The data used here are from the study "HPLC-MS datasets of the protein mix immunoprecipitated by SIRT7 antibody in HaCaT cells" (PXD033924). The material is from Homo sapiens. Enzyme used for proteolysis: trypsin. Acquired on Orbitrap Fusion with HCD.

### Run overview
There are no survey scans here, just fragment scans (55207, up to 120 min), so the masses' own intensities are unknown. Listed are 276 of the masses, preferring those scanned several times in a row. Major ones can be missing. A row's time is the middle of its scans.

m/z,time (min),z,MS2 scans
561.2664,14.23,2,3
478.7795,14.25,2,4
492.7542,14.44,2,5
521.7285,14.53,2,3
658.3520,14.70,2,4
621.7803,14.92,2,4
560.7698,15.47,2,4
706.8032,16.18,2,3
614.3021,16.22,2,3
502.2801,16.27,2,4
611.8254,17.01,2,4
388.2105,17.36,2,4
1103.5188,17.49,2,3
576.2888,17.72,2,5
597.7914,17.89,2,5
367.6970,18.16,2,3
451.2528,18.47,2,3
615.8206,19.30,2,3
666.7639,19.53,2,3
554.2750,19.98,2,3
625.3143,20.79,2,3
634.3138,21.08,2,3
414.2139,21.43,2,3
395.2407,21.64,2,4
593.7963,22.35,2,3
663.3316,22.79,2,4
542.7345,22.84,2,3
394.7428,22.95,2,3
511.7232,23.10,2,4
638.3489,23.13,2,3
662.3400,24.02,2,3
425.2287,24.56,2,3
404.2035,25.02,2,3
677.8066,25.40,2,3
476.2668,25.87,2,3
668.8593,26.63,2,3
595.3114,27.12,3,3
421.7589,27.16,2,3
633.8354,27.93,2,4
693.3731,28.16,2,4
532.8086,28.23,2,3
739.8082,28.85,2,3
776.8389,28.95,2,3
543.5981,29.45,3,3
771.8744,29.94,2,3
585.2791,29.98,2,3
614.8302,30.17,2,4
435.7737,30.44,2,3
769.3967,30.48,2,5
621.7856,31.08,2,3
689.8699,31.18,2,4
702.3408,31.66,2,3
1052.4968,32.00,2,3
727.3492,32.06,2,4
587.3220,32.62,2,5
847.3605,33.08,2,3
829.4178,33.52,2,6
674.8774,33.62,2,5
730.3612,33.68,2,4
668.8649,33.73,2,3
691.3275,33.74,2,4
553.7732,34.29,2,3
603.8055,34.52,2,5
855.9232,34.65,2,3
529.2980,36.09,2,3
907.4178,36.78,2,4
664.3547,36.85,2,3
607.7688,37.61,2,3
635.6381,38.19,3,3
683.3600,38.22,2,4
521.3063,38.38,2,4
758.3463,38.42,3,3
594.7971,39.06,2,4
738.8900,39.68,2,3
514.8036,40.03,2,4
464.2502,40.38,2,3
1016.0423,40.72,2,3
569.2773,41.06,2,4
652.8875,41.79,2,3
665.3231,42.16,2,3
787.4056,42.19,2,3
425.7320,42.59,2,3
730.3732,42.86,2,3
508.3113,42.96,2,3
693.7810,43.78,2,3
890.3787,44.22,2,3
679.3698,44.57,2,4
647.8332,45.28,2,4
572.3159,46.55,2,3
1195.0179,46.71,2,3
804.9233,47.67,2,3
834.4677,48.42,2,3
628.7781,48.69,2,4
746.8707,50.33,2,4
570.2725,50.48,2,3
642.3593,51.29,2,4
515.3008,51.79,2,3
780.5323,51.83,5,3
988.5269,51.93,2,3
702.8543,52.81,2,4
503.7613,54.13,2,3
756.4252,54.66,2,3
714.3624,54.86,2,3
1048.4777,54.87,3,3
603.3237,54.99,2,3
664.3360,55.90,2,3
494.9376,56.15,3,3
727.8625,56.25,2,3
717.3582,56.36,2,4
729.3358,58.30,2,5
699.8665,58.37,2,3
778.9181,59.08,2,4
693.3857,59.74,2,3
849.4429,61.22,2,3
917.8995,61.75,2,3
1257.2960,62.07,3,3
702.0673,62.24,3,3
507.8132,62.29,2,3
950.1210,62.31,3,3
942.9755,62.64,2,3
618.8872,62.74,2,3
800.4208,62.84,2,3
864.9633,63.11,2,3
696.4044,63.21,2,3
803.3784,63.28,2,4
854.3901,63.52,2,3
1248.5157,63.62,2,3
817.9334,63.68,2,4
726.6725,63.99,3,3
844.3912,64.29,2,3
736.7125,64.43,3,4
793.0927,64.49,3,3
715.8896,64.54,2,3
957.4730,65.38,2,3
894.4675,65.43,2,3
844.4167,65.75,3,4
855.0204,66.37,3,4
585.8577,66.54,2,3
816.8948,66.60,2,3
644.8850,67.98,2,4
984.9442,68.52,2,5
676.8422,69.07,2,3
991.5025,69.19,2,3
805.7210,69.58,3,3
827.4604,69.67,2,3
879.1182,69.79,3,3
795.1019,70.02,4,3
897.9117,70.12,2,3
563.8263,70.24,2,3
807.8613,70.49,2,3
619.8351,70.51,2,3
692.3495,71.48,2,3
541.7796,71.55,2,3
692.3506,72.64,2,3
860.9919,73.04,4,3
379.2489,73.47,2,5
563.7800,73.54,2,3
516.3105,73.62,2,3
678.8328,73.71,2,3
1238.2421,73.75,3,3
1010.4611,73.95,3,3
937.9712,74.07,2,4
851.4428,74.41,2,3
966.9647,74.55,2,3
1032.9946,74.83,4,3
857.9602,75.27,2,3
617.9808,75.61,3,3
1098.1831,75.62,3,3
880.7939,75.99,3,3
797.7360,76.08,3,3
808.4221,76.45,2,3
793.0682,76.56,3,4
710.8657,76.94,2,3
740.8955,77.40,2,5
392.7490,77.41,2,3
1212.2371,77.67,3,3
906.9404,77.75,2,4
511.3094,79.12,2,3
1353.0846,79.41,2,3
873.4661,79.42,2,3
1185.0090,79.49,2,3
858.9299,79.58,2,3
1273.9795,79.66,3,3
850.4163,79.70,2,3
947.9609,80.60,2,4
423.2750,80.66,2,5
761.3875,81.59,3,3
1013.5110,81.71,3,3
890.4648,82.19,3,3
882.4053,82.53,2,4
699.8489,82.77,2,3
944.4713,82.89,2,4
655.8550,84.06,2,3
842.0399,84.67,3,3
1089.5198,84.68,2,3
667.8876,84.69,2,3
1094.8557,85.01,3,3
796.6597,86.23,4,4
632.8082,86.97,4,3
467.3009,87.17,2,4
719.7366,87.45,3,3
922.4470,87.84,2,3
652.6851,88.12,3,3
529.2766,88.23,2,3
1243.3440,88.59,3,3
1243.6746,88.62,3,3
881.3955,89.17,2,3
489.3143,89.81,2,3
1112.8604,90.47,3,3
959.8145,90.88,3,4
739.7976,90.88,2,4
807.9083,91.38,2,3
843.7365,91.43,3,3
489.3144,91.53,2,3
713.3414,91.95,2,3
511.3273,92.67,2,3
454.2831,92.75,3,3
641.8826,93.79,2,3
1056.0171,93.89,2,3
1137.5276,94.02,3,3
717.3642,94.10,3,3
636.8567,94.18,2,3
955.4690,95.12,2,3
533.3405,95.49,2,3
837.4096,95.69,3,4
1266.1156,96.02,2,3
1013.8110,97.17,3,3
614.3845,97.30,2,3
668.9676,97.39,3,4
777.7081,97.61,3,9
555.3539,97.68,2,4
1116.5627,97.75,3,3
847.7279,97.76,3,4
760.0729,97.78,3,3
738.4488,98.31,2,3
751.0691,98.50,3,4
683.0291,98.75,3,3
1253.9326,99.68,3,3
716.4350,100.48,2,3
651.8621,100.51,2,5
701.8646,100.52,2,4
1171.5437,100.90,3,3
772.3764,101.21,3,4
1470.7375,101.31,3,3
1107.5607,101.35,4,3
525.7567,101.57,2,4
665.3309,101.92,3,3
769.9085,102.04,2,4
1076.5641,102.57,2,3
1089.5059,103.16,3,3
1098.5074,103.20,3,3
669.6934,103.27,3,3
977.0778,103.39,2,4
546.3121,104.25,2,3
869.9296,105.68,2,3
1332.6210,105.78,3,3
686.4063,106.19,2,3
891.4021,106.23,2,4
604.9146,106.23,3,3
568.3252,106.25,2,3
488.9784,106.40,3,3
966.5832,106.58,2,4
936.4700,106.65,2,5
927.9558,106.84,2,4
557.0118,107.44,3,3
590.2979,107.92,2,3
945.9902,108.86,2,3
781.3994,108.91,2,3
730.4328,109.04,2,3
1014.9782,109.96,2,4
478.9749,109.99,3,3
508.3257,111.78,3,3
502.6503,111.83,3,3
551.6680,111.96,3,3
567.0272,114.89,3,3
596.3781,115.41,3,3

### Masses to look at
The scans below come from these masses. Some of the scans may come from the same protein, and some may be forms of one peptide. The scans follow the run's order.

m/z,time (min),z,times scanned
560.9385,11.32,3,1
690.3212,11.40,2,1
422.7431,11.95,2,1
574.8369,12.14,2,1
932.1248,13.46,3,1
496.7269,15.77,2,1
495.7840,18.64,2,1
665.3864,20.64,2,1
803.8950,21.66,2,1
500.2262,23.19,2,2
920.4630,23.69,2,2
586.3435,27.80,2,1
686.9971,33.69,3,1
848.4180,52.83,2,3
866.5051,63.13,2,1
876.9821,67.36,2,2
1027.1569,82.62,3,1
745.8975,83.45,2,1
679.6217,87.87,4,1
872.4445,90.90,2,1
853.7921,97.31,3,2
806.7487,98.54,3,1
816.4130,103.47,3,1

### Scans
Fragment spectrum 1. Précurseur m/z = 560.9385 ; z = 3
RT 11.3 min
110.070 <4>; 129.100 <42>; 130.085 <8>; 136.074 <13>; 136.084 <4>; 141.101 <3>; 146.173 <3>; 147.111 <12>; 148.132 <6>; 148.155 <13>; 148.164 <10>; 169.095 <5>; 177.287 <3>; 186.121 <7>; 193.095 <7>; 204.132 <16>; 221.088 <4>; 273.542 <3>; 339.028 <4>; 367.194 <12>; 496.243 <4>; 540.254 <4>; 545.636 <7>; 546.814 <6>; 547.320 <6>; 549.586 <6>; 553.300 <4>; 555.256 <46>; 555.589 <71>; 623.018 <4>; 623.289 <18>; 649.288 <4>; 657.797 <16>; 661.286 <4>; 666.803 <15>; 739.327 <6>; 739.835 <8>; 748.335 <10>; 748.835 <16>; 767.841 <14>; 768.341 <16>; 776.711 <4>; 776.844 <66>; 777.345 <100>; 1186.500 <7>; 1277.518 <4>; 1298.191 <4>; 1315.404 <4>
Peptide matches: {"KGYSPTHREEEYGK": 0.99}
Source protein: Filaggrin (FLG, P20930)
Fragment annotation:
110.070 <4> [imm(H)]; 129.100 <42> [y1-H2O]; 130.085 <8> [y1-NH3]; 136.074 <13> [imm(Y)]; 136.084 <4> [?]; 141.101 <3> [?]; 146.173 <3> [?]; 147.111 <12> [y1]; 148.132 <6> [?]; 148.155 <13> [?]; 148.164 <10> [?]; 169.095 <5> [b2-NH3]; 177.287 <3> [?]; 186.121 <7> [b2]; 193.095 <7> [internal-GY-CO]; 204.132 <16> [y2]; 221.088 <4> [internal-GY]; 273.542 <3> [?]; 339.028 <4> [?]; 367.194 <12> [y3]; 496.243 <4> [?]; 540.254 <4> [?]; 545.636 <7> [?]; 546.814 <6> [?]; 547.320 <6> [?]; 549.586 <6> [?]; 553.300 <4> [?]; 555.256 <46> [precursor-NH3(3+)]; 555.589 <71> [precursor-NH3(3+)+i]; 623.018 <4> [?]; 623.289 <18> [y10(2+)]; 649.288 <4> [b11-NH3(2+)]; 657.797 <16> [b11(2+)]; 661.286 <4> [?]; 666.803 <15> [y11(2+)]; 739.327 <6> [b12(2+)]; 739.835 <8> [b12(2+)+i]; 748.335 <10> [y12(2+)]; 748.835 <16> [y12(2+)+i]; 767.841 <14> [b13(2+)]; 768.341 <16> [y13-NH3(2+)]; 776.711 <4> [?]; 776.844 <66> [y13(2+)]; 777.345 <100> [y13(2+)+i]; 1186.500 <7> [?]; 1277.518 <4> [?]; 1298.191 <4> [?]; 1315.404 <4> [?]

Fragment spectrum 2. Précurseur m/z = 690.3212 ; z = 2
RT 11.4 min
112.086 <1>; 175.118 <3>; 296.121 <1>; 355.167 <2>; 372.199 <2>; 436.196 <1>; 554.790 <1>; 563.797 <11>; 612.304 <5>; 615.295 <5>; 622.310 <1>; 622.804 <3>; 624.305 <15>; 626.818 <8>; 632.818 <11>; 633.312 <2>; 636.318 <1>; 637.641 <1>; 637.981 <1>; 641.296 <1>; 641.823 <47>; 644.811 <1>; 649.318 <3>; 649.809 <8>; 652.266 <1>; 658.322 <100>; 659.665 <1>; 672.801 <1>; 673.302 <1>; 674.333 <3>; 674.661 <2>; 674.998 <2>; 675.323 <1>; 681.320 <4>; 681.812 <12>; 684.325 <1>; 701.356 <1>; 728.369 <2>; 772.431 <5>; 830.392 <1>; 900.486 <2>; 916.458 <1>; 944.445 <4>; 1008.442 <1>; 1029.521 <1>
Peptide matches: {"NTRNEISEM[Oxidation]NR": 0.99}
Source protein: Keratin, type II cytoskeletal 7 (KRT7, P08729) (or a close relative)
Fragment annotation:
112.086 <1> [imm(R-NH3)]; 175.118 <3> [y1]; 296.121 <1> [?]; 355.167 <2> [b3-NH3]; 372.199 <2> [b3]; 436.196 <1> [y3]; 554.790 <1> [?]; 563.797 <11> [?]; 612.304 <5> [?]; 615.295 <5> [?]; 622.310 <1> [?]; 622.804 <3> [?]; 624.305 <15> [?]; 626.818 <8> [?]; 632.818 <11> [?]; 633.312 <2> [?]; 636.318 <1> [?]; 637.641 <1> [?]; 637.981 <1> [?]; 641.296 <1> [?]; 641.823 <47> [?]; 644.811 <1> [?]; 649.318 <3> [?]; 649.809 <8> [?]; 652.266 <1> [y5]; 658.322 <100> [precursor-CH4SO(2+)]; 659.665 <1> [?]; 672.801 <1> [?]; 673.302 <1> [?]; 674.333 <3> [?]; 674.661 <2> [?]; 674.998 <2> [?]; 675.323 <1> [?]; 681.320 <4> [precursor-H2O(2+)]; 681.812 <12> [precursor-NH3(2+)]; 684.325 <1> [?]; 701.356 <1> [y6-CH4SO]; 728.369 <2> [b6]; 772.431 <5> [?]; 830.392 <1> [?]; 900.486 <2> [?]; 916.458 <1> [?]; 944.445 <4> [b8]; 1008.442 <1> [y8]; 1029.521 <1> [?]

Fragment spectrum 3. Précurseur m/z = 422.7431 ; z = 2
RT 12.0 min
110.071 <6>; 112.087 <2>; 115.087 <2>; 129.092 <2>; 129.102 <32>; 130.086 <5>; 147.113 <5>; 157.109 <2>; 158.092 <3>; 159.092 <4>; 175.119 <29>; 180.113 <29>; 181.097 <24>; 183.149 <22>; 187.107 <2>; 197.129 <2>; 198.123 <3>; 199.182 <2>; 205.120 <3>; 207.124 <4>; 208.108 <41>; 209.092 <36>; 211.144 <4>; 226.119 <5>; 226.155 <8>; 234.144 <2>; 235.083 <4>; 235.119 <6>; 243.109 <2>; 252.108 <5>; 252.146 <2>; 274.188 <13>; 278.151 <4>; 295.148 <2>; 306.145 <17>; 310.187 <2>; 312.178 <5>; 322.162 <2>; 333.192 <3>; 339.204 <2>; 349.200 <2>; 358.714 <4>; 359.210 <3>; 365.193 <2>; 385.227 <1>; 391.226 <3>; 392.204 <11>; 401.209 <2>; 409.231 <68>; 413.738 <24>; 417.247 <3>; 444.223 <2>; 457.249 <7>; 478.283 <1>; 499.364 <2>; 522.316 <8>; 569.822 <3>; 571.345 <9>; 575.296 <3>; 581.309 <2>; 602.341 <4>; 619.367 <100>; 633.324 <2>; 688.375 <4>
Peptide matches: {"QPPLPHR": 0.99}
Source protein: KH domain-containing, RNA-binding, signal transduction-associated protein 1 (KHDRBS1, Q07666)
Fragment annotation:
110.071 <6> [imm(H)]; 112.087 <2> [imm(R-NH3)]; 115.087 <2> [?]; 129.092 <2> [?]; 129.102 <32> [?]; 130.086 <5> [?]; 147.113 <5> [?]; 157.109 <2> [y1-H2O]; 158.092 <3> [y1-NH3]; 159.092 <4> [?]; 175.119 <29> [y1]; 180.113 <29> [?]; 181.097 <24> [?]; 183.149 <22> [internal-PL-CO]; 187.107 <2> [?]; 197.129 <2> [?]; 198.123 <3> [a2]; 199.182 <2> [?]; 205.120 <3> [?]; 207.124 <4> [internal-PH-CO]; 208.108 <41> [b2-H2O]; 209.092 <36> [b2-NH3]; 211.144 <4> [internal-PL]; 226.119 <5> [b2]; 226.155 <8> [?]; 234.144 <2> [?]; 235.083 <4> [?]; 235.119 <6> [internal-PH]; 243.109 <2> [?]; 252.108 <5> [?]; 252.146 <2> [?]; 274.188 <13> [?]; 278.151 <4> [?]; 295.148 <2> [y2-NH3]; 306.145 <17> [b3-NH3]; 310.187 <2> [y5(2+)]; 312.178 <5> [y2]; 322.162 <2> [?]; 333.192 <3> [?]; 339.204 <2> [?]; 349.200 <2> [?]; 358.714 <4> [y6(2+)]; 359.210 <3> [?]; 365.193 <2> [?]; 385.227 <1> [?]; 391.226 <3> [?]; 392.204 <11> [y3-NH3]; 401.209 <2> [?]; 409.231 <68> [y3]; 413.738 <24> [precursor-H2O(2+)]; 417.247 <3> [?]; 444.223 <2> [?]; 457.249 <7> [?]; 478.283 <1> [?]; 499.364 <2> [?]; 522.316 <8> [y4]; 569.822 <3> [?]; 571.345 <9> [?]; 575.296 <3> [?]; 581.309 <2> [?]; 602.341 <4> [y5-NH3]; 619.367 <100> [y5]; 633.324 <2> [?]; 688.375 <4> [?]

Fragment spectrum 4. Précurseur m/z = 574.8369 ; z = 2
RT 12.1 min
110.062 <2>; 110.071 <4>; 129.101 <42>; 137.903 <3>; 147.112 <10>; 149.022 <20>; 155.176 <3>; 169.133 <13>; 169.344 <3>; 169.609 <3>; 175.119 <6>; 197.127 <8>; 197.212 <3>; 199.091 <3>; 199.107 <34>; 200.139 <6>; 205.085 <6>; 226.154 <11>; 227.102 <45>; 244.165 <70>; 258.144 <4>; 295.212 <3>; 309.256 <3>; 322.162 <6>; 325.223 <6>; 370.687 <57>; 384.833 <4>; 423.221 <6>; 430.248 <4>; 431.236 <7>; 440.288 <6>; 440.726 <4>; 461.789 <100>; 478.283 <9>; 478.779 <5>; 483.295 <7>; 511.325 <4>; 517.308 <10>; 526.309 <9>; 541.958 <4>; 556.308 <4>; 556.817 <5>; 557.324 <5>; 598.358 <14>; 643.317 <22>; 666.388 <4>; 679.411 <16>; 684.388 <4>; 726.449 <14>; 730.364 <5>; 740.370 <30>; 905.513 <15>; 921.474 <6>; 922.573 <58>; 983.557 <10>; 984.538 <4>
Peptide matches: {"PEPVKSAPVPK": 0.99}
Source protein: Histone H2B type 1-M (H2BC14, Q99879)
Fragment annotation:
110.062 <2> [?]; 110.071 <4> [?]; 129.101 <42> [y1-H2O]; 137.903 <3> [?]; 147.112 <10> [y1]; 149.022 <20> [?]; 155.176 <3> [?]; 169.133 <13> [internal-PV-CO]; 169.344 <3> [?]; 169.609 <3> [?]; 175.119 <6> [?]; 197.127 <8> [internal-PV]; 197.212 <3> [?]; 199.091 <3> [?]; 199.107 <34> [a2]; 200.139 <6> [?]; 205.085 <6> [?]; 226.154 <11> [y2-H2O]; 227.102 <45> [b2]; 244.165 <70> [y2]; 258.144 <4> [?]; 295.212 <3> [?]; 309.256 <3> [?]; 322.162 <6> [?]; 325.223 <6> [y3-H2O]; 370.687 <57> [?]; 384.833 <4> [?]; 423.221 <6> [b4]; 430.248 <4> [?]; 431.236 <7> [?]; 440.288 <6> [y4]; 440.726 <4> [?]; 461.789 <100> [y9(2+)]; 478.283 <9> [?]; 478.779 <5> [?]; 483.295 <7> [internal-PVKSA]; 511.325 <4> [y5]; 517.308 <10> [y10-H2O(2+)]; 526.309 <9> [y10(2+)]; 541.958 <4> [?]; 556.308 <4> [?]; 556.817 <5> [?]; 557.324 <5> [?]; 598.358 <14> [y6]; 643.317 <22> [?]; 666.388 <4> [?]; 679.411 <16> [?]; 684.388 <4> [?]; 726.449 <14> [y7]; 730.364 <5> [?]; 740.370 <30> [?]; 905.513 <15> [b9]; 921.474 <6> [?]; 922.573 <58> [y9]; 983.557 <10> [?]; 984.538 <4> [b10-H2O]
Probably co-isolated: AKIQDKEGIPPDQQR [z=3] - y1 175.119, b2 200.139, y3 431.236, b5 556.308, y5 643.317, y6 740.370

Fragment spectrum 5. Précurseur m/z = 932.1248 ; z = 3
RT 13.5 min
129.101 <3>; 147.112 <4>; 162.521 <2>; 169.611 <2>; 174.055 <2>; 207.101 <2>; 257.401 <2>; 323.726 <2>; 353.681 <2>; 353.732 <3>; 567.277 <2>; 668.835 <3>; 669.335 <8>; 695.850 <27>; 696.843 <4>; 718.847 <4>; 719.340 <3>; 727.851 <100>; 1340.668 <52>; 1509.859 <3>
Peptide matches: {"KNVLTHC[+71.0371]DQMVNMYQDILTELSK": 0.60}
Source protein: Inositol polyphosphate 4-phosphatase type II (INPP4B, O15327), if the peptide is right
Fragment annotation:
129.101 <3> [y1-H2O]; 147.112 <4> [y1]; 162.521 <2> [?]; 169.611 <2> [?]; 174.055 <2> [?]; 207.101 <2> [?]; 257.401 <2> [?]; 323.726 <2> [?]; 353.681 <2> [?]; 353.732 <3> [?]; 567.277 <2> [?]; 668.835 <3> [?]; 669.335 <8> [?]; 695.850 <27> [?]; 696.843 <4> [?]; 718.847 <4> [b12-H2O(2+)]; 719.340 <3> [b12-NH3(2+)]; 727.851 <100> [b12(2+)]; 1340.668 <52> [b11]; 1509.859 <3> [?]

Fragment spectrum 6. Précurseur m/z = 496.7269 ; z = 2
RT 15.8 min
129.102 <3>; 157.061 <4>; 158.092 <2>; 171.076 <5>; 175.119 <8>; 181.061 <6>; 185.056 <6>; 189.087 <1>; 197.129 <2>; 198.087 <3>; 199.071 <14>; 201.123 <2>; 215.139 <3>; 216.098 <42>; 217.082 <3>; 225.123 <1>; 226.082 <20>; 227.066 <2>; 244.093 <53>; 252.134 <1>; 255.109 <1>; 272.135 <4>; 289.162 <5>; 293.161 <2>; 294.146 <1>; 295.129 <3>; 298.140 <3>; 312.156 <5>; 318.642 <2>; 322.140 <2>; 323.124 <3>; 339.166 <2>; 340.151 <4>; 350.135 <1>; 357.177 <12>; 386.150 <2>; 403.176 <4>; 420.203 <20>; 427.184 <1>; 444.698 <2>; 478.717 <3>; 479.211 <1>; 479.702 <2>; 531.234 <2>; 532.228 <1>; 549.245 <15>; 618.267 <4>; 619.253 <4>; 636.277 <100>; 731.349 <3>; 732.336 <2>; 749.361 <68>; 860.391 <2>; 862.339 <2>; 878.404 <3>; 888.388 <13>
Peptide matches: {"NEISEMNR": 0.99}
Source protein: Keratin, type II cytoskeletal 7 (KRT7, P08729) (or a close relative)
Fragment annotation:
129.102 <3> [?]; 157.061 <4> [?]; 158.092 <2> [y1-NH3]; 171.076 <5> [?]; 175.119 <8> [y1]; 181.061 <6> [?]; 185.056 <6> [?]; 189.087 <1> [internal-SE-CO]; 197.129 <2> [?]; 198.087 <3> [?]; 199.071 <14> [internal-SE-H2O]; 201.123 <2> [internal-IS]; 215.139 <3> [?]; 216.098 <42> [a2]; 217.082 <3> [internal-SE]; 225.123 <1> [?]; 226.082 <20> [b2-H2O]; 227.066 <2> [b2-NH3]; 244.093 <53> [b2]; 252.134 <1> [?]; 255.109 <1> [?]; 272.135 <4> [y2-NH3]; 289.162 <5> [y2]; 293.161 <2> [?]; 294.146 <1> [?]; 295.129 <3> [?]; 298.140 <3> [?]; 312.156 <5> [?]; 318.642 <2> [y5(2+)]; 322.140 <2> [?]; 323.124 <3> [?]; 339.166 <2> [b3-H2O]; 340.151 <4> [b3-NH3]; 350.135 <1> [?]; 357.177 <12> [b3]; 386.150 <2> [?]; 403.176 <4> [y3-NH3]; 420.203 <20> [y3]; 427.184 <1> [b4-NH3]; 444.698 <2> [?]; 478.717 <3> [?]; 479.211 <1> [?]; 479.702 <2> [?]; 531.234 <2> [y4-H2O]; 532.228 <1> [?]; 549.245 <15> [y4]; 618.267 <4> [y5-H2O]; 619.253 <4> [y5-NH3]; 636.277 <100> [y5]; 731.349 <3> [y6-H2O]; 732.336 <2> [y6-NH3]; 749.361 <68> [y6]; 860.391 <2> [y7-H2O]; 862.339 <2> [?]; 878.404 <3> [y7]; 888.388 <13> [?]

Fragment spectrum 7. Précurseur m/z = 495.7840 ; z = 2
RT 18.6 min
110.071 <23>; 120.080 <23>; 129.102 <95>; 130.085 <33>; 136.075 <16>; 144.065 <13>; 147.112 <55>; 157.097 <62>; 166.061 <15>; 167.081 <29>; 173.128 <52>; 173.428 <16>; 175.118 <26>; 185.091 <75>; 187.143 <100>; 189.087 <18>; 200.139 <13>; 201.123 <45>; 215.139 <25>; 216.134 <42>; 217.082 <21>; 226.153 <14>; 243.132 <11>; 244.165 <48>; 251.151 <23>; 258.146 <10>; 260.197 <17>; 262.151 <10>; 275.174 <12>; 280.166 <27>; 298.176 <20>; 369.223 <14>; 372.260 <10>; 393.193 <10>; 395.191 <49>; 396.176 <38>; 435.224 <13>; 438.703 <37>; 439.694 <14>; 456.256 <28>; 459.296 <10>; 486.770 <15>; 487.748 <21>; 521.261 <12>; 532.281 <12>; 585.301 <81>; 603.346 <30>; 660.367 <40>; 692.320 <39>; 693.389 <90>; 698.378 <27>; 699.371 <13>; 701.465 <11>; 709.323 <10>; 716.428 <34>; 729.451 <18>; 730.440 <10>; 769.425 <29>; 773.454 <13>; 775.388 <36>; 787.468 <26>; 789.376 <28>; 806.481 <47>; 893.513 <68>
Peptide matches: {"PSISFSKPK": 0.99}
Source protein: Nucleolar protein 56 (NOP56, O00567)
Fragment annotation:
110.071 <23> [?]; 120.080 <23> [imm(F)]; 129.102 <95> [y1-H2O]; 130.085 <33> [y1-NH3]; 136.075 <16> [?]; 144.065 <13> [?]; 147.112 <55> [y1]; 157.097 <62> [a2]; 166.061 <15> [?]; 167.081 <29> [b2-H2O]; 173.128 <52> [?]; 173.428 <16> [?]; 175.118 <26> [?]; 185.091 <75> [b2]; 187.143 <100> [?]; 189.087 <18> [?]; 200.139 <13> [?]; 201.123 <45> [?]; 215.139 <25> [?]; 216.134 <42> [?]; 217.082 <21> [?]; 226.153 <14> [y2-H2O]; 243.132 <11> [?]; 244.165 <48> [y2]; 251.151 <23> [?]; 258.146 <10> [?]; 260.197 <17> [?]; 262.151 <10> [?]; 275.174 <12> [?]; 280.166 <27> [b3-H2O]; 298.176 <20> [b3]; 369.223 <14> [?]; 372.260 <10> [y3]; 393.193 <10> [?]; 395.191 <49> [?]; 396.176 <38> [?]; 435.224 <13> [internal-SISF]; 438.703 <37> [?]; 439.694 <14> [?]; 456.256 <28> [?]; 459.296 <10> [y4]; 486.770 <15> [precursor-H2O(2+)]; 487.748 <21> [?]; 521.261 <12> [?]; 532.281 <12> [b5]; 585.301 <81> [?]; 603.346 <30> [?]; 660.367 <40> [?]; 692.320 <39> [?]; 693.389 <90> [y6]; 698.378 <27> [?]; 699.371 <13> [?]; 701.465 <11> [?]; 709.323 <10> [?]; 716.428 <34> [?]; 729.451 <18> [?]; 730.440 <10> [?]; 769.425 <29> [?]; 773.454 <13> [?]; 775.388 <36> [?]; 787.468 <26> [?]; 789.376 <28> [?]; 806.481 <47> [y7]; 893.513 <68> [y8]

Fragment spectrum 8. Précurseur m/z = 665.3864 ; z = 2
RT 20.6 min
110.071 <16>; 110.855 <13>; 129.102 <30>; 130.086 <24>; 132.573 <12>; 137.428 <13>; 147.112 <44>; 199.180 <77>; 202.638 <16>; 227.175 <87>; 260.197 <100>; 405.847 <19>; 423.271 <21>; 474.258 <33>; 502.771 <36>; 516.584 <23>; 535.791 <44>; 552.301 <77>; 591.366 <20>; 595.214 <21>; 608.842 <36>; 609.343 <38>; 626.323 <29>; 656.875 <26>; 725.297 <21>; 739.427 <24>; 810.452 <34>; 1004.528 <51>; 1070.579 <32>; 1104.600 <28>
Peptide matches: {"ILVGHALHNDLK": 0.99}
Source protein: RNA exonuclease 4 (REXO4, Q9GZR2)
Fragment annotation:
110.071 <16> [imm(H)]; 110.855 <13> [?]; 129.102 <30> [y1-H2O]; 130.086 <24> [y1-NH3]; 132.573 <12> [?]; 137.428 <13> [?]; 147.112 <44> [y1]; 199.180 <77> [a2]; 202.638 <16> [?]; 227.175 <87> [b2]; 260.197 <100> [y2]; 405.847 <19> [?]; 423.271 <21> [?]; 474.258 <33> [y8(2+)]; 502.771 <36> [y9(2+)]; 516.584 <23> [?]; 535.791 <44> [b10(2+)]; 552.301 <77> [y10(2+)]; 591.366 <20> [b6]; 595.214 <21> [?]; 608.842 <36> [y11(2+)]; 609.343 <38> [y11(2+)+i]; 626.323 <29> [y5]; 656.875 <26> [precursor-NH3(2+)]; 725.297 <21> [?]; 739.427 <24> [?]; 810.452 <34> [y7]; 1004.528 <51> [y9]; 1070.579 <32> [b10]; 1104.600 <28> [?]

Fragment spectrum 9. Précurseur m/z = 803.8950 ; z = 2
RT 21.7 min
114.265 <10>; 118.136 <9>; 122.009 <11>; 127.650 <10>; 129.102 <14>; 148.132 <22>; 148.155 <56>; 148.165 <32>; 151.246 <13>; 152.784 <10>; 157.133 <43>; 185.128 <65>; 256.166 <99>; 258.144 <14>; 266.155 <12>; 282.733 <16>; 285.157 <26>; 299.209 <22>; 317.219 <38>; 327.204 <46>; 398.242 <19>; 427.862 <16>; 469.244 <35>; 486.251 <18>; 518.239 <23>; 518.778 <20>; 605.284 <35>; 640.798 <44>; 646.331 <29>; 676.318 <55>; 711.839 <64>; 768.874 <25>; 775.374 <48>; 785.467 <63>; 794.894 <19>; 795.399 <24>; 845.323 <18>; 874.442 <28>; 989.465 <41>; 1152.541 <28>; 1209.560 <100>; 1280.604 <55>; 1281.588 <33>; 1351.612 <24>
Peptide matches: {"ALAAAGYDVEKNNS[Formyl]R": 0.85}
Source protein: Histone H1.4 (H1-4, P10412) (or a close relative)
Fragment annotation:
114.265 <10> [?]; 118.136 <9> [?]; 122.009 <11> [?]; 127.650 <10> [?]; 129.102 <14> [?]; 148.132 <22> [?]; 148.155 <56> [?]; 148.165 <32> [?]; 151.246 <13> [?]; 152.784 <10> [?]; 157.133 <43> [a2]; 185.128 <65> [b2]; 256.166 <99> [b3]; 258.144 <14> [?]; 266.155 <12> [?]; 282.733 <16> [?]; 285.157 <26> [?]; 299.209 <22> [a4]; 317.219 <38> [?]; 327.204 <46> [b4]; 398.242 <19> [b5]; 427.862 <16> [?]; 469.244 <35> [?]; 486.251 <18> [?]; 518.239 <23> [y4]; 518.778 <20> [?]; 605.284 <35> [y10(2+)]; 640.798 <44> [y11(2+)]; 646.331 <29> [y5]; 676.318 <55> [y12(2+)]; 711.839 <64> [y13(2+)]; 768.874 <25> [?]; 775.374 <48> [y6]; 785.467 <63> [?]; 794.894 <19> [precursor-H2O(2+)]; 795.399 <24> [precursor-NH3(2+)]; 845.323 <18> [?]; 874.442 <28> [y7]; 989.465 <41> [y8]; 1152.541 <28> [y9]; 1209.560 <100> [y10]; 1280.604 <55> [y11]; 1281.588 <33> [?]; 1351.612 <24> [y12]

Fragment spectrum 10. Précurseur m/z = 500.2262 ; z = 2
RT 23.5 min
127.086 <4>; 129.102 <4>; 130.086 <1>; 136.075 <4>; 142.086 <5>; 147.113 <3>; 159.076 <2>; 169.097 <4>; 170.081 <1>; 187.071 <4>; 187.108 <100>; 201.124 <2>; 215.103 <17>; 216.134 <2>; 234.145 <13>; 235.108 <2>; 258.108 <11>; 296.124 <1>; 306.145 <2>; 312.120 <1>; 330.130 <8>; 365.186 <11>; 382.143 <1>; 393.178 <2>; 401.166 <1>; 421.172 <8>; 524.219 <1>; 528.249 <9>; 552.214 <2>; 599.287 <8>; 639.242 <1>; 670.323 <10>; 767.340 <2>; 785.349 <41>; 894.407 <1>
Peptide matches: {"DVDAAYMSK": 0.99}
Source protein: Keratin, type II cytoskeletal 7 (KRT7, P08729) (or a close relative)
Fragment annotation:
127.086 <4> [?]; 129.102 <4> [y1-H2O]; 130.086 <1> [y1-NH3]; 136.075 <4> [imm(Y)]; 142.086 <5> [?]; 147.113 <3> [y1]; 159.076 <2> [internal-DA-CO]; 169.097 <4> [?]; 170.081 <1> [?]; 187.071 <4> [internal-DA]; 187.108 <100> [a2]; 201.124 <2> [?]; 215.103 <17> [b2]; 216.134 <2> [y2-H2O]; 234.145 <13> [y2]; 235.108 <2> [internal-AY]; 258.108 <11> [internal-DAA]; 296.124 <1> [?]; 306.145 <2> [internal-AAY]; 312.120 <1> [b3-H2O]; 330.130 <8> [b3]; 365.186 <11> [y3]; 382.143 <1> [internal-YMS]; 393.178 <2> [y7(2+)]; 401.166 <1> [b4]; 421.172 <8> [internal-DAAY]; 524.219 <1> [?]; 528.249 <9> [y4]; 552.214 <2> [?]; 599.287 <8> [y5]; 639.242 <1> [?]; 670.323 <10> [y6]; 767.340 <2> [y7-H2O]; 785.349 <41> [y7]; 894.407 <1> [?]

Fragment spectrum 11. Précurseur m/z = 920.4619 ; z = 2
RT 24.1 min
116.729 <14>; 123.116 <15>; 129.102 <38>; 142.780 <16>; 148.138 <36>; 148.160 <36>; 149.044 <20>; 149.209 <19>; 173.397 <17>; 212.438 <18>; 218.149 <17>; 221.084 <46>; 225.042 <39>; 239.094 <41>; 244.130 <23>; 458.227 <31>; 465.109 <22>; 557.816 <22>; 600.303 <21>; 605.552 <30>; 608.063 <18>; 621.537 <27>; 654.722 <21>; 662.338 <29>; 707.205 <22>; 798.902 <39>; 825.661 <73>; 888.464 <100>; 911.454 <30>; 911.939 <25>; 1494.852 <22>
Peptide matches: {"KDVDAAYM[Oxidation]NKVELEAK": 0.90}
Source protein: Keratin, type II cytoskeletal 5 (KRT5, P13647) (or a close relative)
Fragment annotation:
116.729 <14> [?]; 123.116 <15> [?]; 129.102 <38> [y1-H2O]; 142.780 <16> [?]; 148.138 <36> [?]; 148.160 <36> [?]; 149.044 <20> [?]; 149.209 <19> [?]; 173.397 <17> [?]; 212.438 <18> [?]; 218.149 <17> [y2]; 221.084 <46> [?]; 225.042 <39> [?]; 239.094 <41> [?]; 244.130 <23> [b2]; 458.227 <31> [b4]; 465.109 <22> [?]; 557.816 <22> [?]; 600.303 <21> [b6]; 605.552 <30> [?]; 608.063 <18> [?]; 621.537 <27> [?]; 654.722 <21> [?]; 662.338 <29> [?]; 707.205 <22> [?]; 798.902 <39> [y14(2+)]; 825.661 <73> [?]; 888.464 <100> [precursor-CH4SO(2+)]; 911.454 <30> [precursor-H2O(2+)]; 911.939 <25> [precursor-NH3(2+)]; 1494.852 <22> [?]

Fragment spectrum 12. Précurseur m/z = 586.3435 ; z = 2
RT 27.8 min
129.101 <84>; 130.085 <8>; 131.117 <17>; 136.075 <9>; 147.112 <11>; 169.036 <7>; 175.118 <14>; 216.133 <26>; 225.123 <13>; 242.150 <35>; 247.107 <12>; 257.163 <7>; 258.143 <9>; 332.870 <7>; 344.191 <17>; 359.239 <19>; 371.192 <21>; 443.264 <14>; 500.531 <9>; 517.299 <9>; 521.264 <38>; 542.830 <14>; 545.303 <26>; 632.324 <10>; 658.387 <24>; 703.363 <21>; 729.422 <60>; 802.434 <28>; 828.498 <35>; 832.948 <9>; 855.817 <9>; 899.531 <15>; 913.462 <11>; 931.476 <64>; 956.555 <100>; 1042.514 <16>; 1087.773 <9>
Peptide matches: {"SKGAVAIADAIR": 0.99}
Source protein: Ran GTPase-activating protein 1 (RANGAP1, P46060)
Fragment annotation:
129.101 <84> [?]; 130.085 <8> [?]; 131.117 <17> [?]; 136.075 <9> [?]; 147.112 <11> [?]; 169.036 <7> [?]; 175.118 <14> [y1]; 216.133 <26> [b2]; 225.123 <13> [?]; 242.150 <35> [?]; 247.107 <12> [?]; 257.163 <7> [internal-KGA]; 258.143 <9> [?]; 332.870 <7> [?]; 344.191 <17> [b4]; 359.239 <19> [y3]; 371.192 <21> [?]; 443.264 <14> [b5]; 500.531 <9> [?]; 517.299 <9> [?]; 521.264 <38> [?]; 542.830 <14> [y11(2+)]; 545.303 <26> [y5]; 632.324 <10> [?]; 658.387 <24> [y6]; 703.363 <21> [?]; 729.422 <60> [y7]; 802.434 <28> [?]; 828.498 <35> [y8]; 832.948 <9> [?]; 855.817 <9> [?]; 899.531 <15> [y9]; 913.462 <11> [?]; 931.476 <64> [?]; 956.555 <100> [y10]; 1042.514 <16> [?]; 1087.773 <9> [?]
Probably co-isolated: IQEVADELQK [z=2] - y1 147.112, b2 242.150, b3 371.192, y4 517.299, y5 632.324, y6 703.363, y7 802.434, y8 931.476

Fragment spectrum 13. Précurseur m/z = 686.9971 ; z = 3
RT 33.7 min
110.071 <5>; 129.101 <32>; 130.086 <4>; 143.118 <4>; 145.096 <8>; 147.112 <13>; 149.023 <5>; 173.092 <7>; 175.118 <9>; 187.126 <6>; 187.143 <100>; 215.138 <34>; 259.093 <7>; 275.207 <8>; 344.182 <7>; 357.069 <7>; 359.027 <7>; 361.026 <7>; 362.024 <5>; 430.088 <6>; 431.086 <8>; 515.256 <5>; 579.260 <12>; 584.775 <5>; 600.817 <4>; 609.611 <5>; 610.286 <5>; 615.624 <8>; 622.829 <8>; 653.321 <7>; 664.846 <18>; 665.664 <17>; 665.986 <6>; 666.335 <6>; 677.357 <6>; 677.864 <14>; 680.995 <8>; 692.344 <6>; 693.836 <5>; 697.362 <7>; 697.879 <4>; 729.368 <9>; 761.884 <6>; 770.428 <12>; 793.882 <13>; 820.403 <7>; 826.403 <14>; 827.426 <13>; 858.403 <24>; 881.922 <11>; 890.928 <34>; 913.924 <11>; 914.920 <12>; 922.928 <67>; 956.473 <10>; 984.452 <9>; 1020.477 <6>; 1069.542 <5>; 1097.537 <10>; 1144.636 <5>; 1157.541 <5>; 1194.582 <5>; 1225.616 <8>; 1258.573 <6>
Peptide matches: {"TLEEEAKTHEAQIQEM[Oxidation]R": 0.99}
Source protein: Myosin-9 (MYH9, P35579)
Fragment annotation:
110.071 <5> [imm(H)]; 129.101 <32> [?]; 130.086 <4> [?]; 143.118 <4> [?]; 145.096 <8> [?]; 147.112 <13> [?]; 149.023 <5> [?]; 173.092 <7> [?]; 175.118 <9> [y1]; 187.126 <6> [?]; 187.143 <100> [a2]; 215.138 <34> [b2]; 259.093 <7> [internal-EE]; 275.207 <8> [?]; 344.182 <7> [b3]; 357.069 <7> [?]; 359.027 <7> [?]; 361.026 <7> [?]; 362.024 <5> [?]; 430.088 <6> [?]; 431.086 <8> [?]; 515.256 <5> [y4-CH4SO]; 579.260 <12> [y4]; 584.775 <5> [b10(2+)]; 600.817 <4> [?]; 609.611 <5> [?]; 610.286 <5> [?]; 615.624 <8> [?]; 622.829 <8> [?]; 653.321 <7> [?]; 664.846 <18> [?]; 665.664 <17> [precursor-CH4SO(3+)]; 665.986 <6> [?]; 666.335 <6> [?]; 677.357 <6> [?]; 677.864 <14> [?]; 680.995 <8> [precursor-H2O(3+)]; 692.344 <6> [y5]; 693.836 <5> [y11(2+)]; 697.362 <7> [y12-CH4SO(2+)]; 697.879 <4> [?]; 729.368 <9> [y12(2+)]; 761.884 <6> [y13-CH4SO(2+)]; 770.428 <12> [?]; 793.882 <13> [y13(2+)]; 820.403 <7> [y6]; 826.403 <14> [y14-CH4SO(2+)]; 827.426 <13> [?]; 858.403 <24> [y14(2+)]; 881.922 <11> [?]; 890.928 <34> [y15-CH4SO(2+)]; 913.924 <11> [y15-H2O(2+)]; 914.920 <12> [?]; 922.928 <67> [y15(2+)]; 956.473 <10> [y8-CH4SO]; 984.452 <9> [?]; 1020.477 <6> [y8]; 1069.542 <5> [?]; 1097.537 <10> [?]; 1144.636 <5> [?]; 1157.541 <5> [y9]; 1194.582 <5> [y10-CH4SO]; 1225.616 <8> [?]; 1258.573 <6> [y10]

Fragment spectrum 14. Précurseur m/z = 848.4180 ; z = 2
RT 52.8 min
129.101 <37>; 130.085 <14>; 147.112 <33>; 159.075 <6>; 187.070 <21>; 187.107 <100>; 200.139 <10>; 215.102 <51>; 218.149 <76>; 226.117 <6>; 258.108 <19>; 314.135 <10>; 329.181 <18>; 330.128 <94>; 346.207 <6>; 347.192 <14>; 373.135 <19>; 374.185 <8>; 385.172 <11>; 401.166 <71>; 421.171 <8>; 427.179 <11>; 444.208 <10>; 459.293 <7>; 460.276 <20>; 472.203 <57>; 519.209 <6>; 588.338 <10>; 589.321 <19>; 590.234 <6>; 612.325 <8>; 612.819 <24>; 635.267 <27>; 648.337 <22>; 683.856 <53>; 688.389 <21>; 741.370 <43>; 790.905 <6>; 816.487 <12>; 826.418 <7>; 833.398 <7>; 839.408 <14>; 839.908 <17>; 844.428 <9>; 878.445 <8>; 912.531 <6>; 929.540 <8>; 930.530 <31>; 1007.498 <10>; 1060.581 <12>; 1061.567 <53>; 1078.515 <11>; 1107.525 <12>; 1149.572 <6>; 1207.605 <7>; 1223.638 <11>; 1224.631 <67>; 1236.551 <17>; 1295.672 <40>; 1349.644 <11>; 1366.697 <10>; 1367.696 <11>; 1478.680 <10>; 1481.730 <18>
Peptide matches: {"DVDAAYMNKVELEAK": 0.99}
Source protein: Keratin, type II cytoskeletal 5 (KRT5, P13647) (or a close relative)
Fragment annotation:
129.101 <37> [y1-H2O]; 130.085 <14> [y1-NH3]; 147.112 <33> [y1]; 159.075 <6> [internal-DA-CO]; 187.070 <21> [internal-DA]; 187.107 <100> [a2]; 200.139 <10> [y2-H2O]; 215.102 <51> [b2]; 218.149 <76> [y2]; 226.117 <6> [?]; 258.108 <19> [internal-DAA]; 314.135 <10> [?]; 329.181 <18> [y3-H2O]; 330.128 <94> [b3]; 346.207 <6> [?]; 347.192 <14> [y3]; 373.135 <19> [?]; 374.185 <8> [internal-MNK]; 385.172 <11> [?]; 401.166 <71> [b4]; 421.171 <8> [internal-DAAY]; 427.179 <11> [?]; 444.208 <10> [a5]; 459.293 <7> [?]; 460.276 <20> [y4]; 472.203 <57> [b5]; 519.209 <6> [?]; 588.338 <10> [?]; 589.321 <19> [y5]; 590.234 <6> [?]; 612.325 <8> [?]; 612.819 <24> [y10(2+)]; 635.267 <27> [b6]; 648.337 <22> [y11(2+)]; 683.856 <53> [y12(2+)]; 688.389 <21> [y6]; 741.370 <43> [y13(2+)]; 790.905 <6> [y14(2+)]; 816.487 <12> [y7]; 826.418 <7> [?]; 833.398 <7> [?]; 839.408 <14> [precursor-H2O(2+)]; 839.908 <17> [precursor-NH3(2+)]; 844.428 <9> [?]; 878.445 <8> [?]; 912.531 <6> [?]; 929.540 <8> [?]; 930.530 <31> [y8]; 1007.498 <10> [?]; 1060.581 <12> [?]; 1061.567 <53> [y9]; 1078.515 <11> [?]; 1107.525 <12> [b10]; 1149.572 <6> [?]; 1207.605 <7> [y10-NH3]; 1223.638 <11> [?]; 1224.631 <67> [y10]; 1236.551 <17> [b11]; 1295.672 <40> [y11]; 1349.644 <11> [b12]; 1366.697 <10> [y12]; 1367.696 <11> [y12+i]; 1478.680 <10> [b13]; 1481.730 <18> [y13]

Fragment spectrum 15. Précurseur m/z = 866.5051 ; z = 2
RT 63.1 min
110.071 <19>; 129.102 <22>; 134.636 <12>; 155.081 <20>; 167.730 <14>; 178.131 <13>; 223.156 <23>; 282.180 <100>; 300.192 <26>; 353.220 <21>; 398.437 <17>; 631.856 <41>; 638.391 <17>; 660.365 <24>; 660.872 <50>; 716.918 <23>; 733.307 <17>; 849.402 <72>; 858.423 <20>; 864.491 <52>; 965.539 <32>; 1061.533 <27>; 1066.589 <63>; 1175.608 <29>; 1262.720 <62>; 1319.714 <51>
Peptide matches: {"VSLLGPVTTPEHQLLK": 0.90}
Source protein: Rac GTPase-activating protein 1 (RACGAP1, Q9H0H5)
Fragment annotation:
110.071 <19> [imm(H)]; 129.102 <22> [y1-H2O]; 134.636 <12> [?]; 155.081 <20> [internal-GP]; 167.730 <14> [?]; 178.131 <13> [?]; 223.156 <23> [?]; 282.180 <100> [b3-H2O]; 300.192 <26> [b3]; 353.220 <21> [?]; 398.437 <17> [?]; 631.856 <41> [y11(2+)]; 638.391 <17> [y5]; 660.365 <24> [y12(2+)]; 660.872 <50> [?]; 716.918 <23> [y13(2+)]; 733.307 <17> [?]; 849.402 <72> [?]; 858.423 <20> [?]; 864.491 <52> [y7]; 965.539 <32> [y8]; 1061.533 <27> [?]; 1066.589 <63> [y9]; 1175.608 <29> [?]; 1262.720 <62> [y11]; 1319.714 <51> [y12]

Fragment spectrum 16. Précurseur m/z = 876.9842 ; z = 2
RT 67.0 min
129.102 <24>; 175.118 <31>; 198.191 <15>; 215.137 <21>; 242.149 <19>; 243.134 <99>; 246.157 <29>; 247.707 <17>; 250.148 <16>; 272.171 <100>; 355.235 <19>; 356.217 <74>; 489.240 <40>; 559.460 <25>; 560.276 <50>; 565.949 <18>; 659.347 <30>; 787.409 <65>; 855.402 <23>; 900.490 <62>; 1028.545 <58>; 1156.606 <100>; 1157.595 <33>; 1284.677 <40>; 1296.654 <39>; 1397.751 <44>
Peptide matches: {"LEILQQQLQVANEAR": 0.99}
Source protein: Nuclear mitotic apparatus protein 1 (NUMA1, Q14980)
Fragment annotation:
129.102 <24> [?]; 175.118 <31> [y1]; 198.191 <15> [?]; 215.137 <21> [a2]; 242.149 <19> [internal-LQ]; 243.134 <99> [b2]; 246.157 <29> [y2]; 247.707 <17> [?]; 250.148 <16> [?]; 272.171 <100> [?]; 355.235 <19> [internal-ILQ]; 356.217 <74> [b3]; 489.240 <40> [y4]; 559.460 <25> [?]; 560.276 <50> [y5]; 565.949 <18> [?]; 659.347 <30> [y6]; 787.409 <65> [y7]; 855.402 <23> [?]; 900.490 <62> [y8]; 1028.545 <58> [y9]; 1156.606 <100> [y10]; 1157.595 <33> [?]; 1284.677 <40> [y11]; 1296.654 <39> [?]; 1397.751 <44> [y12]

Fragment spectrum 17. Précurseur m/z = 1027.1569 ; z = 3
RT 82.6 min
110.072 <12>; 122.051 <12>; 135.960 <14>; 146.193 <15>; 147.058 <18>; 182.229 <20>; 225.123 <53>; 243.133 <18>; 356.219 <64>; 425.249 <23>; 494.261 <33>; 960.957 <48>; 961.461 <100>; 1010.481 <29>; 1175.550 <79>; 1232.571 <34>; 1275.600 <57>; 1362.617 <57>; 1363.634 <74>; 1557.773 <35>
Peptide matches: {"[+42.0106]-SLIC[+71.0371]SISNEVPEHPC[+71.0371]VSPVSNHVYER": 0.90}
Source protein: Pre-mRNA-processing factor 19 (PRPF19, Q9UMS4)
Fragment annotation:
110.072 <12> [imm(H)]; 122.051 <12> [?]; 135.960 <14> [?]; 146.193 <15> [?]; 147.058 <18> [?]; 182.229 <20> [?]; 225.123 <53> [b2-H2O]; 243.133 <18> [b2]; 356.219 <64> [b3]; 425.249 <23> [?]; 494.261 <33> [?]; 960.957 <48> [y16(2+)]; 961.461 <100> [y16(2+)+i]; 1010.481 <29> [y17(2+)]; 1175.550 <79> [y20(2+)]; 1232.571 <34> [?]; 1275.600 <57> [y22(2+)]; 1362.617 <57> [y23(2+)]; 1363.634 <74> [?]; 1557.773 <35> [y13]

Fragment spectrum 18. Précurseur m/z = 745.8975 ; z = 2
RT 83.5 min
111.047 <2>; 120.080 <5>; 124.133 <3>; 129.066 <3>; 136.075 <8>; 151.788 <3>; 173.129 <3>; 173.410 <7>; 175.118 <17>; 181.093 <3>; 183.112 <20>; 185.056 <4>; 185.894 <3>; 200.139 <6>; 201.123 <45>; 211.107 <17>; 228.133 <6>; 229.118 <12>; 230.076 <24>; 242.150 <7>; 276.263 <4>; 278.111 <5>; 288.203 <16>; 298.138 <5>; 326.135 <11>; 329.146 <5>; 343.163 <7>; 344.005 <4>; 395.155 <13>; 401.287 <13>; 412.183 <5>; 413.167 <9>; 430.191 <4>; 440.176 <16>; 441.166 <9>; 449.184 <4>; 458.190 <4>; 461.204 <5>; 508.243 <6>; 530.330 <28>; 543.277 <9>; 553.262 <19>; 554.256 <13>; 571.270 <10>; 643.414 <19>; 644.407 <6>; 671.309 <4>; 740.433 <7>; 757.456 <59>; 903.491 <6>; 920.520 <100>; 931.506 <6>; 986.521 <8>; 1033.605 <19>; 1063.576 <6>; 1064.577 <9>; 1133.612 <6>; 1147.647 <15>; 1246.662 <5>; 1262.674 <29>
Peptide matches: {"EVDNLYNIEILR": 0.99}
Source protein: Borealin (CDCA8, Q53HL2)
Fragment annotation:
111.047 <2> [?]; 120.080 <5> [?]; 124.133 <3> [?]; 129.066 <3> [?]; 136.075 <8> [imm(Y)]; 151.788 <3> [?]; 173.129 <3> [?]; 173.410 <7> [?]; 175.118 <17> [y1]; 181.093 <3> [?]; 183.112 <20> [?]; 185.056 <4> [?]; 185.894 <3> [?]; 200.139 <6> [internal-NL-CO]; 201.123 <45> [a2]; 211.107 <17> [b2-H2O]; 228.133 <6> [internal-NL]; 229.118 <12> [b2]; 230.076 <24> [internal-DN]; 242.150 <7> [?]; 276.263 <4> [?]; 278.111 <5> [?]; 288.203 <16> [y2]; 298.138 <5> [?]; 326.135 <11> [b3-H2O]; 329.146 <5> [internal-VDN]; 343.163 <7> [internal-DNL]; 344.005 <4> [?]; 395.155 <13> [?]; 401.287 <13> [y3]; 412.183 <5> [?]; 413.167 <9> [?]; 430.191 <4> [a4]; 440.176 <16> [b4-H2O]; 441.166 <9> [b4-NH3]; 449.184 <4> [?]; 458.190 <4> [b4]; 461.204 <5> [?]; 508.243 <6> [?]; 530.330 <28> [y4]; 543.277 <9> [a5]; 553.262 <19> [b5-H2O]; 554.256 <13> [?]; 571.270 <10> [b5]; 643.414 <19> [y5]; 644.407 <6> [?]; 671.309 <4> [?]; 740.433 <7> [y6-NH3]; 757.456 <59> [y6]; 903.491 <6> [y7-NH3]; 920.520 <100> [y7]; 931.506 <6> [?]; 986.521 <8> [?]; 1033.605 <19> [y8]; 1063.576 <6> [?]; 1064.577 <9> [?]; 1133.612 <6> [?]; 1147.647 <15> [y9]; 1246.662 <5> [?]; 1262.674 <29> [y10]

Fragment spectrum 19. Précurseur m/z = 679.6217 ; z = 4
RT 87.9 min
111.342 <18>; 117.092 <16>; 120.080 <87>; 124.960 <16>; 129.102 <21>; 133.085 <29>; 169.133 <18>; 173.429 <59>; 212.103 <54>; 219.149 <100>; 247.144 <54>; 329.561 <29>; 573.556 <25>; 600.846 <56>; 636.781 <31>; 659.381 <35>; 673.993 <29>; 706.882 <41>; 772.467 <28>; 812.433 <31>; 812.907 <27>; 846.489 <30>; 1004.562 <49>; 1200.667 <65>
Peptide matches: {"VFGPTIVAHAVPNPDPVTMLQDIKR": 0.90}
Source protein: Rac GTPase-activating protein 1 (RACGAP1, Q9H0H5)
Fragment annotation:
111.342 <18> [?]; 117.092 <16> [?]; 120.080 <87> [imm(F)]; 124.960 <16> [?]; 129.102 <21> [?]; 133.085 <29> [?]; 169.133 <18> [?]; 173.429 <59> [?]; 212.103 <54> [internal-PN]; 219.149 <100> [a2]; 247.144 <54> [b2]; 329.561 <29> [?]; 573.556 <25> [?]; 600.846 <56> [y10(2+)]; 636.781 <31> [?]; 659.381 <35> [y5]; 673.993 <29> [?]; 706.882 <41> [y12(2+)]; 772.467 <28> [y6]; 812.433 <31> [y14(2+)]; 812.907 <27> [?]; 846.489 <30> [?]; 1004.562 <49> [y8]; 1200.667 <65> [y10]

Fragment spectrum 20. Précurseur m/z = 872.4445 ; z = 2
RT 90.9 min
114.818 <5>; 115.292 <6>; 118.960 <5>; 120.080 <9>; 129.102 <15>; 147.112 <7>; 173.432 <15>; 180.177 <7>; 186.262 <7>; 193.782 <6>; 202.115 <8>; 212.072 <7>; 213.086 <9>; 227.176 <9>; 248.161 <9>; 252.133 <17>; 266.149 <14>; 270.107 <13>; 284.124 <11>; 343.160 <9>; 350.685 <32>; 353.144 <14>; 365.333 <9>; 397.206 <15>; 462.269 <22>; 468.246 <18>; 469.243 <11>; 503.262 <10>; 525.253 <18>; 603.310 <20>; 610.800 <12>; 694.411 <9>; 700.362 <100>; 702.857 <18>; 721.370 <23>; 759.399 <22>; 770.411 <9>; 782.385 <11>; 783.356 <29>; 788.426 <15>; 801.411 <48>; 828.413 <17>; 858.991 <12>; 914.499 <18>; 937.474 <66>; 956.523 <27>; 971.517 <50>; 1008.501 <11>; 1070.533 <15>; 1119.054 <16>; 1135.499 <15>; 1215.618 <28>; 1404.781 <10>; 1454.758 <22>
Peptide matches: none found

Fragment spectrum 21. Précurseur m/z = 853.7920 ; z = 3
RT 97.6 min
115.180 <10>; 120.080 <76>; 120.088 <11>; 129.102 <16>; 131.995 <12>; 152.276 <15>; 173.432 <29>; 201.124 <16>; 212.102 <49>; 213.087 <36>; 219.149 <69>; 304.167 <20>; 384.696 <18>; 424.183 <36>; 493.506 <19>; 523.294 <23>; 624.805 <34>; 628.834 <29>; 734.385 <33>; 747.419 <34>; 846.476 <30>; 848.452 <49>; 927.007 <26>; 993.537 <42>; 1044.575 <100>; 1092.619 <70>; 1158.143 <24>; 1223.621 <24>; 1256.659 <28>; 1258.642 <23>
Compared with scan 19, the neutral mass is about 156.10 Da lighter. Shifted by that mass, divided by the ion's charge: scan 19's y8 to 848.452 (y7 here), y10 to 1044.575 (y9 here), y12(2+) to 628.834 (y11(2+) here), y14(2+) to 734.385 (y13(2+) here).
Peptide matches: {"VFGPTIVAHAVPNPDPVTMLQDIK": 0.90}
Source protein: Rac GTPase-activating protein 1 (RACGAP1, Q9H0H5)
Fragment annotation:
115.180 <10> [?]; 120.080 <76> [imm(F)]; 120.088 <11> [?]; 129.102 <16> [y1-H2O]; 131.995 <12> [?]; 152.276 <15> [?]; 173.432 <29> [?]; 201.124 <16> [internal-VT]; 212.102 <49> [internal-PN]; 213.087 <36> [internal-PD]; 219.149 <69> [a2]; 304.167 <20> [b3]; 384.696 <18> [?]; 424.183 <36> [internal-PNPD]; 493.506 <19> [?]; 523.294 <23> [?]; 624.805 <34> [?]; 628.834 <29> [y11(2+)]; 734.385 <33> [y13(2+)]; 747.419 <34> [y6]; 846.476 <30> [?]; 848.452 <49> [y7]; 927.007 <26> [?]; 993.537 <42> [b10]; 1044.575 <100> [y9]; 1092.619 <70> [b11]; 1158.143 <24> [?]; 1223.621 <24> [?]; 1256.659 <28> [y11]; 1258.642 <23> [?]

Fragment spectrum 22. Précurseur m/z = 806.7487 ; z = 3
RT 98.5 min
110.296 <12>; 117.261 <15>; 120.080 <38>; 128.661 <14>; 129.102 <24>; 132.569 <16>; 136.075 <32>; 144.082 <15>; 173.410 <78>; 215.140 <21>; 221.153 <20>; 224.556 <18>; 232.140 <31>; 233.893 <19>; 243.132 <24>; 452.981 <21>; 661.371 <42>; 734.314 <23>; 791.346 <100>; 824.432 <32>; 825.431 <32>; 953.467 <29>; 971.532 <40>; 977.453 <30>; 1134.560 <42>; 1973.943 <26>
Peptide matches: {"ELSGTIKEILGTAQSVGC[+71.0371]NVDGR": 0.90}
Source protein: Large ribosomal subunit protein uL11 (RPL12, P30050)
Fragment annotation:
110.296 <12> [?]; 117.261 <15> [?]; 120.080 <38> [?]; 128.661 <14> [?]; 129.102 <24> [?]; 132.569 <16> [?]; 136.075 <32> [?]; 144.082 <15> [?]; 173.410 <78> [?]; 215.140 <21> [a2]; 221.153 <20> [?]; 224.556 <18> [?]; 232.140 <31> [y2]; 233.893 <19> [?]; 243.132 <24> [b2]; 452.981 <21> [?]; 661.371 <42> [?]; 734.314 <23> [y6]; 791.346 <100> [y7]; 824.432 <32> [?]; 825.431 <32> [?]; 953.467 <29> [?]; 971.532 <40> [b9]; 977.453 <30> [y9]; 1134.560 <42> [?]; 1973.943 <26> [?]

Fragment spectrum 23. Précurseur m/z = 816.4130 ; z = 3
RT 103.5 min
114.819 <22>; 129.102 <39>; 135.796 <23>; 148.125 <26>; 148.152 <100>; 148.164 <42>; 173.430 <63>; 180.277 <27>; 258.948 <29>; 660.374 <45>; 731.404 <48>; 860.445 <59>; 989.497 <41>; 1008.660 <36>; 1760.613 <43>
Peptide matches: {"KNLDVMKEAMVQAEEAAAEITR": 0.60}
Source protein: Nucleolar protein 56 (NOP56, O00567), if the peptide is right
Fragment annotation:
114.819 <22> [?]; 129.102 <39> [?]; 135.796 <23> [?]; 148.125 <26> [?]; 148.152 <100> [?]; 148.164 <42> [?]; 173.430 <63> [?]; 180.277 <27> [?]; 258.948 <29> [?]; 660.374 <45> [y6]; 731.404 <48> [y7]; 860.445 <59> [y8]; 989.497 <41> [y9]; 1008.660 <36> [?]; 1760.613 <43> [?]

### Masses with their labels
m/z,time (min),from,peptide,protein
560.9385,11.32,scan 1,KGYSPTHREEEYGK,FLG
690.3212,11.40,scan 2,NTRNEISEM[Oxidation]NR,KRT7 (or a close relative)
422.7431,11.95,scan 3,QPPLPHR,KHDRBS1
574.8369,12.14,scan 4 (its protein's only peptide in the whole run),PEPVKSAPVPK,H2BC14 (rests on one peptide)
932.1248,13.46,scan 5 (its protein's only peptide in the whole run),KNVLTHC[+71.0371]DQMVNMYQDILTELSK (uncertain),"INPP4B, if the peptide is right (rests on one peptide)"
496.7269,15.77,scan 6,NEISEMNR,KRT7 (or a close relative)
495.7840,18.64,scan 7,PSISFSKPK,NOP56
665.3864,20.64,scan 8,ILVGHALHNDLK,REXO4
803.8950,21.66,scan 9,ALAAAGYDVEKNNS[Formyl]R,H1-4 (or a close relative)
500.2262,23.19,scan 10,DVDAAYMSK,KRT7 (or a close relative)
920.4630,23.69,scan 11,KDVDAAYM[Oxidation]NKVELEAK,KRT5 (or a close relative)
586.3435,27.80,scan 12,SKGAVAIADAIR,RANGAP1
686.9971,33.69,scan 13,TLEEEAKTHEAQIQEM[Oxidation]R,MYH9
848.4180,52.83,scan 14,DVDAAYMNKVELEAK,KRT5 (or a close relative)
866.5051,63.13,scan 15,VSLLGPVTTPEHQLLK,RACGAP1
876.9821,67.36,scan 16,LEILQQQLQVANEAR,NUMA1
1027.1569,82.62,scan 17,[+42.0106]-SLIC[+71.0371]SISNEVPEHPC[+71.0371]VSPVSNHVYER,PRPF19
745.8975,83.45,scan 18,EVDNLYNIEILR,CDCA8
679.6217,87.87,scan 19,VFGPTIVAHAVPNPDPVTMLQDIKR,RACGAP1
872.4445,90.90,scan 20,no label,-
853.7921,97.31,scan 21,VFGPTIVAHAVPNPDPVTMLQDIK,RACGAP1
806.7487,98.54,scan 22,ELSGTIKEILGTAQSVGC[+71.0371]NVDGR,RPL12
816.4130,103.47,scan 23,KNLDVMKEAMVQAEEAAAEITR (uncertain),"NOP56, if the peptide is right"

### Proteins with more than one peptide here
- Scans 2, 6 and 10: 3 peptides of Keratin, type II cytoskeletal 7 (KRT7, P08729). These scans cover residues 200-208 and 303-313 of its 469 residues.
- Scans 11 and 14: 2 peptides of Keratin, type II cytoskeletal 5 (KRT5, P13647). These scans cover residues 277-292 of its 590 residues. Each could also come from a close relative.
- Scans 15, 19 and 21: 3 peptides of Rac GTPase-activating protein 1 (RACGAP1, Q9H0H5). These scans cover residues 499-523 and 572-587 of its 632 residues.